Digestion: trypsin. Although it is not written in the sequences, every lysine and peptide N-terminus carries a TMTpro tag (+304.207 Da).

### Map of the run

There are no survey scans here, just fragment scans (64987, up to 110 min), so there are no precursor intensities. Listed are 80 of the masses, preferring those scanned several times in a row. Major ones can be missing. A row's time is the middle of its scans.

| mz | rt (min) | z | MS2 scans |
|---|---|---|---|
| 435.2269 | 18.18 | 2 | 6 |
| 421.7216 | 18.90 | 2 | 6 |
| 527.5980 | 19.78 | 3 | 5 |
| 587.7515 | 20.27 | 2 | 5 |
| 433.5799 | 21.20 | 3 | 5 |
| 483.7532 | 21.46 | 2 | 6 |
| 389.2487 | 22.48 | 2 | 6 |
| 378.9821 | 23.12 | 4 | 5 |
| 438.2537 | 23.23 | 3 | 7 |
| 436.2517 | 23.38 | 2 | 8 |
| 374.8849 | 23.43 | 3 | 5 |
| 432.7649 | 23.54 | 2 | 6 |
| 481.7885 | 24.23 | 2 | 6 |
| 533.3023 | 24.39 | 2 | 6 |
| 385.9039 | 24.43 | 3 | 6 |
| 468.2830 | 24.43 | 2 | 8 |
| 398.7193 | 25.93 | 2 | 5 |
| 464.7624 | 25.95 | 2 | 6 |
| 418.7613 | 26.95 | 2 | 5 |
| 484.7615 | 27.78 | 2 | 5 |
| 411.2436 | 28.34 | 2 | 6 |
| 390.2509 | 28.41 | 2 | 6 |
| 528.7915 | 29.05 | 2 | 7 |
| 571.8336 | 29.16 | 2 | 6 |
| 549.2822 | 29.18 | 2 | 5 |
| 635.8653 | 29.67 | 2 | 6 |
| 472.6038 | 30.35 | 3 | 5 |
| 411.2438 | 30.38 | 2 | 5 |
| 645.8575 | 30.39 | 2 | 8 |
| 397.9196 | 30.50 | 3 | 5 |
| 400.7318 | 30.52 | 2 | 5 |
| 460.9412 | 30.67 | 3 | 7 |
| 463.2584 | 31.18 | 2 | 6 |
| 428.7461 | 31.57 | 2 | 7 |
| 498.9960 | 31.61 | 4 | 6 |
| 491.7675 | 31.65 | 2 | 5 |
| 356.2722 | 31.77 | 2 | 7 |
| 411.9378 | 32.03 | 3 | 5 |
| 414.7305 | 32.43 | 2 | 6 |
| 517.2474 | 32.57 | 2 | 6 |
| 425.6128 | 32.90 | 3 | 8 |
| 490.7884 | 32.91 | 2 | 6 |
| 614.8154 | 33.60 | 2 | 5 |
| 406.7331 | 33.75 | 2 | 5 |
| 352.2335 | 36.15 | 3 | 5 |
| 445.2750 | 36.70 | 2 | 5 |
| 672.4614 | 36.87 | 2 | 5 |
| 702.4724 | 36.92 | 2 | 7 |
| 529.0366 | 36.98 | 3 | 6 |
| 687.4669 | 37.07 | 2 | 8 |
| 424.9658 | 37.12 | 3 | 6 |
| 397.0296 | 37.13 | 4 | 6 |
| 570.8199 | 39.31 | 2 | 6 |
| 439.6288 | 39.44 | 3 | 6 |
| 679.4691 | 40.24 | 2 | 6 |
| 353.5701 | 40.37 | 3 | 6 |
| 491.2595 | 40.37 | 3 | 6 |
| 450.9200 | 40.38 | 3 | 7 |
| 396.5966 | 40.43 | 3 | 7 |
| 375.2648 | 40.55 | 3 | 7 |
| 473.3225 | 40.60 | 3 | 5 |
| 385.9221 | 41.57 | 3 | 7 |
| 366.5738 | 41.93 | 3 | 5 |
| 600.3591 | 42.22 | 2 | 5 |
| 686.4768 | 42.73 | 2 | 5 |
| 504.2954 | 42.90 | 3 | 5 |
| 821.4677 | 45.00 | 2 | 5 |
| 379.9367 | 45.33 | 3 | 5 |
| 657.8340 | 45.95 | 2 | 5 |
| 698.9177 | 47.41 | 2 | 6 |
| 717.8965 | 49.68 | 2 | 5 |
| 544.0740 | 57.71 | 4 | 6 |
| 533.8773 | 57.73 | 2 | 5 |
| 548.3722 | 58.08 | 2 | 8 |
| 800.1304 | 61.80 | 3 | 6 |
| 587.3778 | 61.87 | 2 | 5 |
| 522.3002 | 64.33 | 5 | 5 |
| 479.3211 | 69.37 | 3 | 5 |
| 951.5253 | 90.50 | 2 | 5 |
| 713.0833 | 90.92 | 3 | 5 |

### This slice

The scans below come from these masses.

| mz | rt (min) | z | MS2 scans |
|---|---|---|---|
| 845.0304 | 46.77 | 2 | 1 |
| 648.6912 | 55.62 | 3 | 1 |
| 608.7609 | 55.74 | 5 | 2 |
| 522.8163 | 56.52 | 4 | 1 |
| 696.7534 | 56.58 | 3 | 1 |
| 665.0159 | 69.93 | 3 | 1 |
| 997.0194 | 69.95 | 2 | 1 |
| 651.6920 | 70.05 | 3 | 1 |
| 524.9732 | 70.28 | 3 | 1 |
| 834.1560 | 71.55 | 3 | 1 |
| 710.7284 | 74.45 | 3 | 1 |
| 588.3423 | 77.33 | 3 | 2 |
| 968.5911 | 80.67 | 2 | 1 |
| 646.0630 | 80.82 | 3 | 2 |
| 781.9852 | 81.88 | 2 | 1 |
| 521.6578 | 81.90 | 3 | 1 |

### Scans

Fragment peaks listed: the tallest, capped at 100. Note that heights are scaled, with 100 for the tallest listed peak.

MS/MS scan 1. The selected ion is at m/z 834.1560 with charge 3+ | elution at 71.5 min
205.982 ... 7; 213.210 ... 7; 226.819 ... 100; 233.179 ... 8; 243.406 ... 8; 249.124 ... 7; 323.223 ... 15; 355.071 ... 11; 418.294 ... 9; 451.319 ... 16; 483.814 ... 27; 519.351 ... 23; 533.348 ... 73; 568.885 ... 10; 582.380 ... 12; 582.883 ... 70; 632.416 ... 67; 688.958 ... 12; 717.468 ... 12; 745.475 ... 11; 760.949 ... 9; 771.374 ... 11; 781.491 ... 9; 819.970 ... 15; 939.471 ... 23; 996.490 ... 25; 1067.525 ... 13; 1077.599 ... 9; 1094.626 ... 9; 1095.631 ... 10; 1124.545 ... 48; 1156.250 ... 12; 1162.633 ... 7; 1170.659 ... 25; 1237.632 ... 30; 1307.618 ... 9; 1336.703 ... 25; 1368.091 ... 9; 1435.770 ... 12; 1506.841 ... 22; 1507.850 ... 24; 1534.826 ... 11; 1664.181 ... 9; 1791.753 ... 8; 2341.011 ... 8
Peak identities:
771.37 y7
939.47 y9
996.49 y10
1067.53 y11
1124.55 y12
1237.63 y13
1336.70 y14
1435.77 y15
1534.83 y16
483.81 b3(2+)
533.35 b4(2+)
582.88 b5(2+)
632.42 b6(2+)
688.96 b7(2+)
717.47 b8(2+)
781.49 b10(2+)
Top hit: KTQVVVLGAGPAGYSAAFR (very strong)

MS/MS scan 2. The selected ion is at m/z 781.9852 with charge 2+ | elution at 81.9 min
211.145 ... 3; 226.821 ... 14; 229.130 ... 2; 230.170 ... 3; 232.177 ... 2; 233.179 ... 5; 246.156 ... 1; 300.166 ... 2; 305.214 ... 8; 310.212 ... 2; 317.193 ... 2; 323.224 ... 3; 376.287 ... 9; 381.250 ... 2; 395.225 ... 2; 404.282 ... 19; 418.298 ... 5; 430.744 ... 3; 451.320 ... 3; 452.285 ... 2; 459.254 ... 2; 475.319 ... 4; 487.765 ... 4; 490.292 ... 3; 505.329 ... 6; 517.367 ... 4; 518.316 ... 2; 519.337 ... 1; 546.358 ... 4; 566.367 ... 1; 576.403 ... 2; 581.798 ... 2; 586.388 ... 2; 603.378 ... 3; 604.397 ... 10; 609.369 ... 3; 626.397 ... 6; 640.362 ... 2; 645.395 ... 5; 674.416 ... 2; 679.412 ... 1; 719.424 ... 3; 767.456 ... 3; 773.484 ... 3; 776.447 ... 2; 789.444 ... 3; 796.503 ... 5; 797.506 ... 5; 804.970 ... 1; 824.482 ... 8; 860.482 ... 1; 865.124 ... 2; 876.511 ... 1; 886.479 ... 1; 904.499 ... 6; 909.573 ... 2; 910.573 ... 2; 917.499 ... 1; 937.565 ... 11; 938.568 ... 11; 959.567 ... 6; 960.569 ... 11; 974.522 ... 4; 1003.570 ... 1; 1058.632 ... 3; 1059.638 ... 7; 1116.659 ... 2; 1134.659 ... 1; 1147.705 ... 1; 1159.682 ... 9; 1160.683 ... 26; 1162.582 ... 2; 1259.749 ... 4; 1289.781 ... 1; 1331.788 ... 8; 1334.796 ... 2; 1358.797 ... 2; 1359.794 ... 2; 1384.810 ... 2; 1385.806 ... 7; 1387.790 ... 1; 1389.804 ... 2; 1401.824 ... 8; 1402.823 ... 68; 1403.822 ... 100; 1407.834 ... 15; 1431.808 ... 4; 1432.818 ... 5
Peak identities:
246.16 y2
317.19 y3
626.40 y6
796.50 y8
959.57 y9
1058.63 y10
1159.68 y11
404.28 b1
505.33 b2
604.40 b3
767.46 b4
824.48 b5
937.57 b6
1147.71 b8
229.13 y2-17
300.17 y3-17
609.37 y6-17
586.39 b3-18
376.29 a1
576.40 a3
909.57 a6
310.21 internal-PIV
381.25 internal-GLPI
452.29 internal-PIVAA
305.21 tag ion
910.57 a6 isotope
938.57 b6 isotope
Top hit: VTVYGLPIVAAR (very strong)
Probable second peptide in the scan: GIAQDAGGMGLMIAFTPHDGKK (4+, m/z 782.69): y1 451.32, b2 475.32, b3 546.36, b4 674.42, b5 789.44, b6 860.48, b7 917.50, b8 974.52, b10 1162.58, y6 1289.78

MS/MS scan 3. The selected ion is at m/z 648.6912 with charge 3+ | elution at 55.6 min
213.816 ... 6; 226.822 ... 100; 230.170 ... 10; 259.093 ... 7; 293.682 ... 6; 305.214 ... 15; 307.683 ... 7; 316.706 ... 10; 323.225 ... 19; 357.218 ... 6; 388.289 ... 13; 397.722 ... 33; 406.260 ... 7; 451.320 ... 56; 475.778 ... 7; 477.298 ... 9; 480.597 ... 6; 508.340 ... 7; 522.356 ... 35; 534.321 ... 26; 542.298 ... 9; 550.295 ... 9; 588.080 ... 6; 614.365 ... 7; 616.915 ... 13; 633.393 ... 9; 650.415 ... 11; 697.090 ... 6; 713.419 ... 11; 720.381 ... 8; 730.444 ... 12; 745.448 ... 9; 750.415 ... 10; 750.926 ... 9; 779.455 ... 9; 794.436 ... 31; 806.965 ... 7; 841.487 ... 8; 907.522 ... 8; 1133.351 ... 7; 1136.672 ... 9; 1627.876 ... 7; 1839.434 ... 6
Peak identities:
451.32 y1
522.36 y2
650.42 y3
779.46 y4
406.26 b1
534.32 b2
794.44 b4
907.52 b5
633.39 y3-17
730.44 b4-64
305.21 tag ion
Top hit: TQLM(ox)LEEEQAK (very strong)

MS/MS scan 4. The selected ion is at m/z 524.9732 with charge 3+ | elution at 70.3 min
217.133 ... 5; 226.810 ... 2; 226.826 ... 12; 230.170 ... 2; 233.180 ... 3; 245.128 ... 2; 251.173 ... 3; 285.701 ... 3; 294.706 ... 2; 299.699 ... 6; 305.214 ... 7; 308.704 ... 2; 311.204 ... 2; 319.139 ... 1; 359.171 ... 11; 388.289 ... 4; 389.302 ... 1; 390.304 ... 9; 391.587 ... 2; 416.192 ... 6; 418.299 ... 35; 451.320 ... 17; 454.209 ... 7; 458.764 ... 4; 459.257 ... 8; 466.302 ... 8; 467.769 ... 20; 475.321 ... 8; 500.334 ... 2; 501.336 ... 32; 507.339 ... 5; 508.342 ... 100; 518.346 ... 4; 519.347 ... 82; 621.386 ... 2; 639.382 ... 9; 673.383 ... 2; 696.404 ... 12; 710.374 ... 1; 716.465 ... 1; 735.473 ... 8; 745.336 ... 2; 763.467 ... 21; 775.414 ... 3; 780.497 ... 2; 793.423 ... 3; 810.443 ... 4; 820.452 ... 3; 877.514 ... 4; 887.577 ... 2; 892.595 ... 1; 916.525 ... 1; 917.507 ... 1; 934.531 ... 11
Peak identities:
451.32 y1
508.34 y2
639.38 y3
696.40 y4
810.44 y5
418.30 b1
519.35 b2
763.47 b4
877.51 b5
934.53 b6
793.42 y5-17
501.34 b2-18
916.53 b6-18
917.51 b6-17
390.30 a1
735.47 a4
217.13 internal-PF-28
245.13 internal-PF
319.14 internal-FNG
359.17 internal-PFN
416.19 internal-PFNG
305.21 tag ion
Top hit: ITPFNGMGK (very strong)

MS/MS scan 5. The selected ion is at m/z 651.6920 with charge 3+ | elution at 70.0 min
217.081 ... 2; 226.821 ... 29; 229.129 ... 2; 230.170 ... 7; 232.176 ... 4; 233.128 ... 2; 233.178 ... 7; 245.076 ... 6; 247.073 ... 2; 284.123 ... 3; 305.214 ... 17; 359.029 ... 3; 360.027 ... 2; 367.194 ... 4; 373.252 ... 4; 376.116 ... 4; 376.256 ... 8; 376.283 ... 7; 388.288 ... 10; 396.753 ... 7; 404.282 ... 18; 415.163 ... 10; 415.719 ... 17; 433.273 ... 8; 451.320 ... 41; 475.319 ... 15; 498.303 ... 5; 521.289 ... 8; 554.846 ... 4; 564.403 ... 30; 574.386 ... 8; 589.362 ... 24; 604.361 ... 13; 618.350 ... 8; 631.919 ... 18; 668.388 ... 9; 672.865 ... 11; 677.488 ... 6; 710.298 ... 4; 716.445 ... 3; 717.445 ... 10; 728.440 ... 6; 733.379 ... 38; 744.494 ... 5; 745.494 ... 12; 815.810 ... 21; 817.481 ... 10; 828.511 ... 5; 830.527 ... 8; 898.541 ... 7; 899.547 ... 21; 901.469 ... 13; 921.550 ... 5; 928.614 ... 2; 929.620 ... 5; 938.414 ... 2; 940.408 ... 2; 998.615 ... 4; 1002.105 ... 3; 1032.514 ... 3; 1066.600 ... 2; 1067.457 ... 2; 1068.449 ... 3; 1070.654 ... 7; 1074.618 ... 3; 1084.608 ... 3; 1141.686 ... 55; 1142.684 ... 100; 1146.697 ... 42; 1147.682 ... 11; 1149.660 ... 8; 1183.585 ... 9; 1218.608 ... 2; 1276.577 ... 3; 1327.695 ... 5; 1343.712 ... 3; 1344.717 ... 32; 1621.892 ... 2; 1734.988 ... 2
Peak identities:
451.32 y1
564.40 y2
677.49 y3
921.55 y5
433.27 b1
618.35 b3
733.38 b4
901.47 b6
1032.51 b7
1276.58 b9
305.21 tag ion
Top hit: QGQDPAMDELLK (very strong)
Probable second peptide in the scan: VAVLGLAQAR (2+, m/z 651.41): b2 475.32, b3 574.39, y7 728.44, b5 744.49, y9 898.54, b7 928.61

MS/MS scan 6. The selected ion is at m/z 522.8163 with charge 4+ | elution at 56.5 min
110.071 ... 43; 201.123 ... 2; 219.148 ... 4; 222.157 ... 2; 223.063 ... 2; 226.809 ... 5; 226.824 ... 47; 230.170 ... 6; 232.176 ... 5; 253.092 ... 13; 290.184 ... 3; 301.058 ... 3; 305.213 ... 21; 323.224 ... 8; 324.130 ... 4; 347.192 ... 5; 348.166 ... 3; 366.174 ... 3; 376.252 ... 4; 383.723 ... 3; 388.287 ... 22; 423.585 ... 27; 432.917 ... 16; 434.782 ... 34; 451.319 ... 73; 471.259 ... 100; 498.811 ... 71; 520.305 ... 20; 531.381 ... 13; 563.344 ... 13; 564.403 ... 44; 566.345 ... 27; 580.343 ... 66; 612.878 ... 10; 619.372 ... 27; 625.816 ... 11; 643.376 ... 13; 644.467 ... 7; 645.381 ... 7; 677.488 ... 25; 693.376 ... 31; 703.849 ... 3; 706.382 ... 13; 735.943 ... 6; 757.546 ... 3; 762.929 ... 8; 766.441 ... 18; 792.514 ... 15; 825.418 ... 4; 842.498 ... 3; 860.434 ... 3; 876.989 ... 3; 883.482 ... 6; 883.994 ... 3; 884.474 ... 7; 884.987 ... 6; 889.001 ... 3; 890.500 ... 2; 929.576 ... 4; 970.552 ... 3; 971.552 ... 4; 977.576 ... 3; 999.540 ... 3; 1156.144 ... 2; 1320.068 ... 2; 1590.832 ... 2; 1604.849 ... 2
Peak identities:
451.32 y1
564.40 y2
677.49 y3
792.51 y4
929.58 y5
434.78 b2(2+)
498.81 b3(2+)
580.34 b4(2+)
432.92 b5(3+)
706.38 b6(2+)
471.26 b6(3+)
762.93 b7(2+)
253.09 internal-HD
366.17 internal-HDL
110.07 H immonium
305.21 tag ion
Top hit: MKQYHDLIK (very strong)

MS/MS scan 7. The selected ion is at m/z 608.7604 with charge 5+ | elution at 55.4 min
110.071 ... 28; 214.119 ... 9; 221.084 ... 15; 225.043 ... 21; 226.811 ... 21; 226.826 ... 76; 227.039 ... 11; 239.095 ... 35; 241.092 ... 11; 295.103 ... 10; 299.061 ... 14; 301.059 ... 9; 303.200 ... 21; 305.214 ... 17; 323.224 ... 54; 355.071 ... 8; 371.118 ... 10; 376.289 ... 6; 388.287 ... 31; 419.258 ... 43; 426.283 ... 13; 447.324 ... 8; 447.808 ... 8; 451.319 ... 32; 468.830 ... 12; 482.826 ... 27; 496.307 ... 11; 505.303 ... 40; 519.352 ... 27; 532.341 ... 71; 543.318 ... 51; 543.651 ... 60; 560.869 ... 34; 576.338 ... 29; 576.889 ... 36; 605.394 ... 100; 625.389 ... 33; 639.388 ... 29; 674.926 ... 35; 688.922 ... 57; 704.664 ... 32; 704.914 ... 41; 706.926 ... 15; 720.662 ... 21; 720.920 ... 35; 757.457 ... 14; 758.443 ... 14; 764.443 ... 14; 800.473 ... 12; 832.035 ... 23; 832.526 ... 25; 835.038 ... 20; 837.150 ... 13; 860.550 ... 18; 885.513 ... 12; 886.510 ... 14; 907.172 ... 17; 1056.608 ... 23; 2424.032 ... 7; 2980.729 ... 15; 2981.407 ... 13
Peak identities: -
Top hit: unknown

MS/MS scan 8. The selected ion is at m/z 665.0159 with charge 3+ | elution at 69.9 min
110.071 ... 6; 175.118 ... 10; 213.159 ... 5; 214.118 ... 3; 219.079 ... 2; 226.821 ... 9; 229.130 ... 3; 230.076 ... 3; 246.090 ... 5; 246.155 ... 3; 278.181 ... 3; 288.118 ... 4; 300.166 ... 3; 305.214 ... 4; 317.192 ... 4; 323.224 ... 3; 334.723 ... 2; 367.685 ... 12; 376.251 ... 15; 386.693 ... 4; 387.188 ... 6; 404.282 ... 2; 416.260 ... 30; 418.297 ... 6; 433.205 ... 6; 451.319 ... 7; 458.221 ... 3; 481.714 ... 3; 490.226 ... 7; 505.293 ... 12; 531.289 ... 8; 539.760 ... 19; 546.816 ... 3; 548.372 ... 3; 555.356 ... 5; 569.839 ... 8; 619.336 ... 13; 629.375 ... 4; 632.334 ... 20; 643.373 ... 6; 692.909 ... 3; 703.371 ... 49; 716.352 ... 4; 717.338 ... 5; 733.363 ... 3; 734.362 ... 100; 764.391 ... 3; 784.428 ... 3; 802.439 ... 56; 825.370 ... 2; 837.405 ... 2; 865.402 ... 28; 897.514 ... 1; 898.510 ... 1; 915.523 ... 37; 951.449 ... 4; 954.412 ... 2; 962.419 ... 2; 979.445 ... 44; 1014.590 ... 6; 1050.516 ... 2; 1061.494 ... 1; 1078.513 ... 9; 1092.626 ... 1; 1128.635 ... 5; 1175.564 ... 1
Peak identities:
175.12 y1
246.16 y2
317.19 y3
416.26 y4
531.29 y5
632.33 y6
703.37 y7
802.44 y8
915.52 y9
1014.59 y10
1128.64 y11
376.25 b1
505.29 b2
619.34 b3
734.36 b4
865.40 b5
979.45 b6
1078.51 b7
229.13 y2-17
300.17 y3-17
784.43 y8-18
897.51 y9-18
716.35 b4-18
717.34 b4-17
962.42 b6-17
1061.49 b7-17
837.41 a5
951.45 a6
1050.52 a7
213.16 internal-VL
214.12 internal-NV
230.08 internal-ND
246.09 internal-MN
288.12 internal-ATD
387.19 internal-VATD
305.21 tag ion
898.51 y9-18 isotope
Top hit: AENDMNVLVATDVAAR (very strong)

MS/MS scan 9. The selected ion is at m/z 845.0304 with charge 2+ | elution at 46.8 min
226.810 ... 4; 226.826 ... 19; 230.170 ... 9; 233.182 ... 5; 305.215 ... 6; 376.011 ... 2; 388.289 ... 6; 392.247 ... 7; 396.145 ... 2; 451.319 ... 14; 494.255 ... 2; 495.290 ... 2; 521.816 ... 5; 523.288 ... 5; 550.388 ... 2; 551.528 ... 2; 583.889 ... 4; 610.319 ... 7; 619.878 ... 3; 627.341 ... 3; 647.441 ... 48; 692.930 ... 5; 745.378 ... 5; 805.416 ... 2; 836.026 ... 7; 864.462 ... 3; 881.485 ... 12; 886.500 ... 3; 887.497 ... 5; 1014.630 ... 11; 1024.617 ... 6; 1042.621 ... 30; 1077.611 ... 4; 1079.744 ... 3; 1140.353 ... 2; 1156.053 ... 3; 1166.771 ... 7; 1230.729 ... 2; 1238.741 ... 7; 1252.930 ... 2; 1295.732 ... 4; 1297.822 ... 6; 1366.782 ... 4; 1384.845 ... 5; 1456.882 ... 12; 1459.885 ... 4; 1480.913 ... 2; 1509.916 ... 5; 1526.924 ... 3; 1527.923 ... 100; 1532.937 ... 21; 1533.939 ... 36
Peak identities:
451.32 y1
550.39 y2
647.44 y3
1079.74 y4
1166.77 y5
583.89 y5(2+)
1297.82 y6
392.25 b1
523.29 b2
610.32 b3
1042.62 b4
521.82 b4(2+)
1238.74 b6
619.88 b6(2+)
1024.62 b4-18
495.29 a2
1014.63 a4
836.03 precursor-18(2+)
305.22 tag ion
Top hit: SMSKPVK (very strong)

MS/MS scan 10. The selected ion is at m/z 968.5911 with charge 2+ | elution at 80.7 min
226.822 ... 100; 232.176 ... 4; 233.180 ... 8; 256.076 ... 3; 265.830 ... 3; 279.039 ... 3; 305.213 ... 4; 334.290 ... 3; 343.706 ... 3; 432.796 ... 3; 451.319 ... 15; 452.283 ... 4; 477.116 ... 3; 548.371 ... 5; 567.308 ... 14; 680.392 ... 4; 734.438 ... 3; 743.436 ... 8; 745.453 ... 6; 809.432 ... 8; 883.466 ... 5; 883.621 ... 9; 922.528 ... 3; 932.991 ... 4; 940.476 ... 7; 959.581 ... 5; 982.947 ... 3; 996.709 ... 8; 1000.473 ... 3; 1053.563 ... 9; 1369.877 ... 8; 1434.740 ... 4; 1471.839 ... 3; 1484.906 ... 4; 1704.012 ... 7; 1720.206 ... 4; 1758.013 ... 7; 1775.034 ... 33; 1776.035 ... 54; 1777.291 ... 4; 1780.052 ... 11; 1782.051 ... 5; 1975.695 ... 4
Peak identities:
451.32 y1
883.62 y2
996.71 y3
1369.88 y6
1484.91 y7
452.28 b1
567.31 b2
680.39 b3
809.43 b4
940.48 b5
1053.56 b6
743.44 b7(2+)
734.44 b7-18(2+)
959.58 precursor-18(2+)
305.21 tag ion
Top hit: FDLEMLKK (very strong)

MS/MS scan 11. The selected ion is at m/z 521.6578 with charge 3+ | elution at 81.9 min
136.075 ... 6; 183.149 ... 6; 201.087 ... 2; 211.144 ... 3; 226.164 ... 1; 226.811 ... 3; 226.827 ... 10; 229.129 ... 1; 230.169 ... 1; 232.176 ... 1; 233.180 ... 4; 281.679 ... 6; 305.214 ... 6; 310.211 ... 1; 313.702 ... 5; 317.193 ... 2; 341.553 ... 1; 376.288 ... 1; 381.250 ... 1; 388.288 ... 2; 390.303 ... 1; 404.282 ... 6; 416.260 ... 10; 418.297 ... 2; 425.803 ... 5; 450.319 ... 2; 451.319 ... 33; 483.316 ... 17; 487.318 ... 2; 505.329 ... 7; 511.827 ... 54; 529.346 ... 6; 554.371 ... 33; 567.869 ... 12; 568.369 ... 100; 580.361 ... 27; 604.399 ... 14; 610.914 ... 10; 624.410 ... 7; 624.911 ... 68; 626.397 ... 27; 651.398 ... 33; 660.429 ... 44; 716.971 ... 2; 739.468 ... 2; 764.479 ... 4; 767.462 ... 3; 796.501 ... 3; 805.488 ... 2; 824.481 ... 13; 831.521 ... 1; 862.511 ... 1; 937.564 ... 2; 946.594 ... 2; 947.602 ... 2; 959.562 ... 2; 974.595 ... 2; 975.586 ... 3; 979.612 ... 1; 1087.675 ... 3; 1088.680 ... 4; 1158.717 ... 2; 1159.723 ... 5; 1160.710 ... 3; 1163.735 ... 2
The same neutral mass as scan 2, at another charge and at about the same time. Shared peaks include that scan's b3, b4, b5, b6, y3, y6, y8 and y9.
Peak identities:
317.19 y3
416.26 y4
529.35 y5
626.40 y6
313.70 y6(2+)
796.50 y8
959.56 y9
404.28 b1
505.33 b2
604.40 b3
767.46 b4
824.48 b5
937.56 b6
229.13 y2-17
487.32 b2-18
376.29 a1
739.47 a4
136.08 Y immonium
305.21 tag ion
Top hit: VTVYGLPIVAAR (very strong)

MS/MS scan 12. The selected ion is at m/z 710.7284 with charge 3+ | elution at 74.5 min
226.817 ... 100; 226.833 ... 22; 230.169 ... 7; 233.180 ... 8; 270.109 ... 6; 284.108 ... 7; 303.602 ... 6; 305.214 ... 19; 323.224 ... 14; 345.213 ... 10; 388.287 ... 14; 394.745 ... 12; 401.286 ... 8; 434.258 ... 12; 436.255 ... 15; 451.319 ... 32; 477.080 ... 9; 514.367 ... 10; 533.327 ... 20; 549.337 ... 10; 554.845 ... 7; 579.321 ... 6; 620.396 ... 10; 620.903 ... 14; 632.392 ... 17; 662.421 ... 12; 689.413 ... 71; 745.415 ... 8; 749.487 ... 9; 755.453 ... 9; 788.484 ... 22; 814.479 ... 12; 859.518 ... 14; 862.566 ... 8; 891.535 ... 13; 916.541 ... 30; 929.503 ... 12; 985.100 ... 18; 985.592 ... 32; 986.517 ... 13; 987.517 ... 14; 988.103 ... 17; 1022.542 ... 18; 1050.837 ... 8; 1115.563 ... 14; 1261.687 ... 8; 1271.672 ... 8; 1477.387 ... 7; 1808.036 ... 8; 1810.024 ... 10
Peak identities:
401.29 y3
514.37 y4
814.48 y7
929.50 y8
986.52 y9
1115.56 y10
1271.67 y12
434.26 b1
533.33 b2
632.39 b3
689.41 b4
788.48 b5
859.52 b6
916.54 b7
305.21 tag ion
987.52 y9 isotope
Top hit: EVVGVAGVEGN(deam)GQDILIR (very strong)

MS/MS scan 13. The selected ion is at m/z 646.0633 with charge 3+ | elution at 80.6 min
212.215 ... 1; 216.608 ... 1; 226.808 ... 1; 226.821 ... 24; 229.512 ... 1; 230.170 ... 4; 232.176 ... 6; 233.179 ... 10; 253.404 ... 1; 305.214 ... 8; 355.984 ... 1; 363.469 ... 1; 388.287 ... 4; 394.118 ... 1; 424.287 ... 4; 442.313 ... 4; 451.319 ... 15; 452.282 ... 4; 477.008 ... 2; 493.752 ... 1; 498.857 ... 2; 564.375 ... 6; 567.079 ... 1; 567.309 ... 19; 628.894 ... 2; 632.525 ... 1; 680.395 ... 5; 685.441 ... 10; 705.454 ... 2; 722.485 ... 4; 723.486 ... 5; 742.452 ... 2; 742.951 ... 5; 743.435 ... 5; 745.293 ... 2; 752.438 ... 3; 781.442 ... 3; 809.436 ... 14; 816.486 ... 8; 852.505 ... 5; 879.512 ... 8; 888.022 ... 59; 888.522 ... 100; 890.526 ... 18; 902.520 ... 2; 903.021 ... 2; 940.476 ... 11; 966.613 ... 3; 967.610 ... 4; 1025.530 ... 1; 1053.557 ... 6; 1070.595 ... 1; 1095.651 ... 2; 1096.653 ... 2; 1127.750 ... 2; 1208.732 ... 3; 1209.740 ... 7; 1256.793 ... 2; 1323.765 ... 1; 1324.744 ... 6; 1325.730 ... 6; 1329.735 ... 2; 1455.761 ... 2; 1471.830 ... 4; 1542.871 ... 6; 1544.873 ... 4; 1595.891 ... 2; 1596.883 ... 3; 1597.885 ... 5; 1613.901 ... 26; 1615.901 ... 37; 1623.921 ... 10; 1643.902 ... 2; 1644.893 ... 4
The same neutral mass as scan 10, at another charge and at about the same time. Shared peaks include that scan's b1, b2, b3, b4, b5, b6, b7(2+) and y1.
Peak identities:
451.32 y1
442.31 y2(2+)
498.86 y3(2+)
1127.75 y4
564.38 y4(2+)
1256.79 y5
628.89 y5(2+)
685.44 y6(2+)
742.95 y7(2+)
452.28 b1
567.31 b2
680.40 b3
809.44 b4
940.48 b5
1053.56 b6
743.44 b7(2+)
424.29 a1
781.44 a4
305.21 tag ion
Top hit: FDLEMLKK (very strong)

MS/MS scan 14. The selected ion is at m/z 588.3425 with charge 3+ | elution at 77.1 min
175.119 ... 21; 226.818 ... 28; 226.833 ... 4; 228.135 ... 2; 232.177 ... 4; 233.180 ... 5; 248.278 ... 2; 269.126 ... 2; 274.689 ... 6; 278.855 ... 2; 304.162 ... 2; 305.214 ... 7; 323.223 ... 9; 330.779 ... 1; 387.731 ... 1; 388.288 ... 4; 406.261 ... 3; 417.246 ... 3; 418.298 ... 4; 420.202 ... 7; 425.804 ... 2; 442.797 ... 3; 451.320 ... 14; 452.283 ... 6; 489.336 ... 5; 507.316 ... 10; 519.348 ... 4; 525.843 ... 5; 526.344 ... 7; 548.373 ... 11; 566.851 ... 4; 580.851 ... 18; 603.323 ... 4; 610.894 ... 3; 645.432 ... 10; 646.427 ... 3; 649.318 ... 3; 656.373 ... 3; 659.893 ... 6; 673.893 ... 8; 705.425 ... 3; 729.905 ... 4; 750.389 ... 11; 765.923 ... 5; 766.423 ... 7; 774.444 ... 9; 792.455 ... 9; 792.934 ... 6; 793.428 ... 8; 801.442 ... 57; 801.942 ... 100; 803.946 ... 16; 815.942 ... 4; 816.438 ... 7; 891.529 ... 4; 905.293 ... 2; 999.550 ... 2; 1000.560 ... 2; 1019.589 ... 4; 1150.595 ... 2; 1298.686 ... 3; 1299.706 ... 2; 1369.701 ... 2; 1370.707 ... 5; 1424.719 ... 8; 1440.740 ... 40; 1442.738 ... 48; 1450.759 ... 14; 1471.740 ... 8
Peak identities:
175.12 y1
304.16 y2
417.25 y3
603.32 y4
750.39 y5
656.37 y7(2+)
452.28 b1
442.80 b2(2+)
507.32 b3(2+)
580.85 b4(2+)
673.89 b5(2+)
305.21 tag ion
Top hit: FKEFWIER (strong)

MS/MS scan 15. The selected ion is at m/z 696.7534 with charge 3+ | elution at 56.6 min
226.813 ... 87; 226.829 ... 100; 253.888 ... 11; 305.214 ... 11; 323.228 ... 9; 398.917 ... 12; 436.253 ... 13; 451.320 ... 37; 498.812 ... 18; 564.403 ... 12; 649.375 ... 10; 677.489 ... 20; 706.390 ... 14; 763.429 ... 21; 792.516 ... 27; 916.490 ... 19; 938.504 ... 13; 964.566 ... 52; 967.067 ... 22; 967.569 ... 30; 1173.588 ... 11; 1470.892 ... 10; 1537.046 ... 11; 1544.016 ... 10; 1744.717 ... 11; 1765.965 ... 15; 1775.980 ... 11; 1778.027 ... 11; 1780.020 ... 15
Same neutral mass as scan 6, in a different charge state and at about the same time. Recurring here: scan 6's b3(2+), b6(2+), y1, y2, y3 and y4.
Peak identities:
451.32 y1
564.40 y2
677.49 y3
792.52 y4
436.25 b1
498.81 b3(2+)
706.39 b6(2+)
305.21 tag ion
Top hit: MKQYHDLIK (very strong)

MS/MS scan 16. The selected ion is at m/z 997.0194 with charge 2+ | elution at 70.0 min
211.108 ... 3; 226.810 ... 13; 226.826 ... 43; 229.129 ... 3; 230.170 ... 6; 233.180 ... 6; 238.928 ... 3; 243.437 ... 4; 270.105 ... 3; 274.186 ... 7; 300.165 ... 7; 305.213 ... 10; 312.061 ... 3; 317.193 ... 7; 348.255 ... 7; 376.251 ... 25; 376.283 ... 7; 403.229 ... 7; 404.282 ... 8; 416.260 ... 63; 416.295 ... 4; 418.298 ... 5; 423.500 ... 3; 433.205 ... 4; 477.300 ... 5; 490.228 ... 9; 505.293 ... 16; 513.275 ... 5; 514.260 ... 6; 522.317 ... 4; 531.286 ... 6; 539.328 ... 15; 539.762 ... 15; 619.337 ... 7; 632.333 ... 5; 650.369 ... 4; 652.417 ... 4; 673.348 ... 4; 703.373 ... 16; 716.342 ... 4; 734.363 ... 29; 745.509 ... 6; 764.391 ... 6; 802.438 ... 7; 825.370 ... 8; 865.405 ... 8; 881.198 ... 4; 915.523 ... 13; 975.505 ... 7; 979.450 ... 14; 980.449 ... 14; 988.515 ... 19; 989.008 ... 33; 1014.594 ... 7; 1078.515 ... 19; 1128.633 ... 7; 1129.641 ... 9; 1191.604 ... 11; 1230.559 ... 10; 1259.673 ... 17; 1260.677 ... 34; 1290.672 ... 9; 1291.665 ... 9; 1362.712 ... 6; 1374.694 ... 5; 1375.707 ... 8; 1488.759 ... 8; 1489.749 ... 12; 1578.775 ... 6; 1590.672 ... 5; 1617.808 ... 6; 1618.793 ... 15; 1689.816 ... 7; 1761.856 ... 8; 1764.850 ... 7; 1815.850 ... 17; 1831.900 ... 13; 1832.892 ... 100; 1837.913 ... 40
Same neutral mass as scan 8, in a different charge state and at about the same time. Recurring here: that scan's y4, y5, y6, y7, y8, y9, y10 and y11.
Peak identities:
317.19 y3
416.26 y4
531.29 y5
632.33 y6
703.37 y7
802.44 y8
915.52 y9
1014.59 y10
1128.63 y11
1259.67 y12
1374.69 y13
1488.76 y14
1617.81 y15
376.25 b1
505.29 b2
619.34 b3
734.36 b4
865.41 b5
979.45 b6
1078.52 b7
1191.60 b8
1290.67 b9
229.13 y2-17
300.17 y3-17
513.28 y5-18
514.26 y5-17
716.34 b4-18
348.26 a1
477.30 a2
988.52 precursor-17(2+)
305.21 tag ion
980.45 b6 isotope
989.01 precursor-17(2+) isotope
1129.64 y11 isotope
1291.67 b9 isotope
1375.71 y13 isotope
Top hit: AENDMNVLVATDVAAR (very strong)
Probable second peptide in the scan: VMNDYLEGSYDEVR (2+, m/z 997.48): y2 274.19, y3 403.23, b4 764.39, y7 825.37, y10 1230.56, y13 1590.67

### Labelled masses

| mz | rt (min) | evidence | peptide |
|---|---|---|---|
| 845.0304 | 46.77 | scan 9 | SMSKPVK |
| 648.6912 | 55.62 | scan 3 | TQLM(ox)LEEEQAK |
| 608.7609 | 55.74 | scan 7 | unknown |
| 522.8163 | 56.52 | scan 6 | MKQYHDLIK |
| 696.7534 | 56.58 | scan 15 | MKQYHDLIK |
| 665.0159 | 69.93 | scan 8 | AENDMNVLVATDVAAR |
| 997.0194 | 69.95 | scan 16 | AENDMNVLVATDVAAR |
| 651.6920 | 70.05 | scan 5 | QGQDPAMDELLK |
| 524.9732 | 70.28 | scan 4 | ITPFNGMGK |
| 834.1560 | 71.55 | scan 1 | KTQVVVLGAGPAGYSAAFR |
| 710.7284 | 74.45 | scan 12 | EVVGVAGVEGN(deam)GQDILIR |
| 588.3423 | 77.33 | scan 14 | FKEFWIER |
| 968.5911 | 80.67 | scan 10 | FDLEMLKK |
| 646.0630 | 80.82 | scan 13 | FDLEMLKK |
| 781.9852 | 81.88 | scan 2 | VTVYGLPIVAAR |
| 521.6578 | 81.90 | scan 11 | VTVYGLPIVAAR |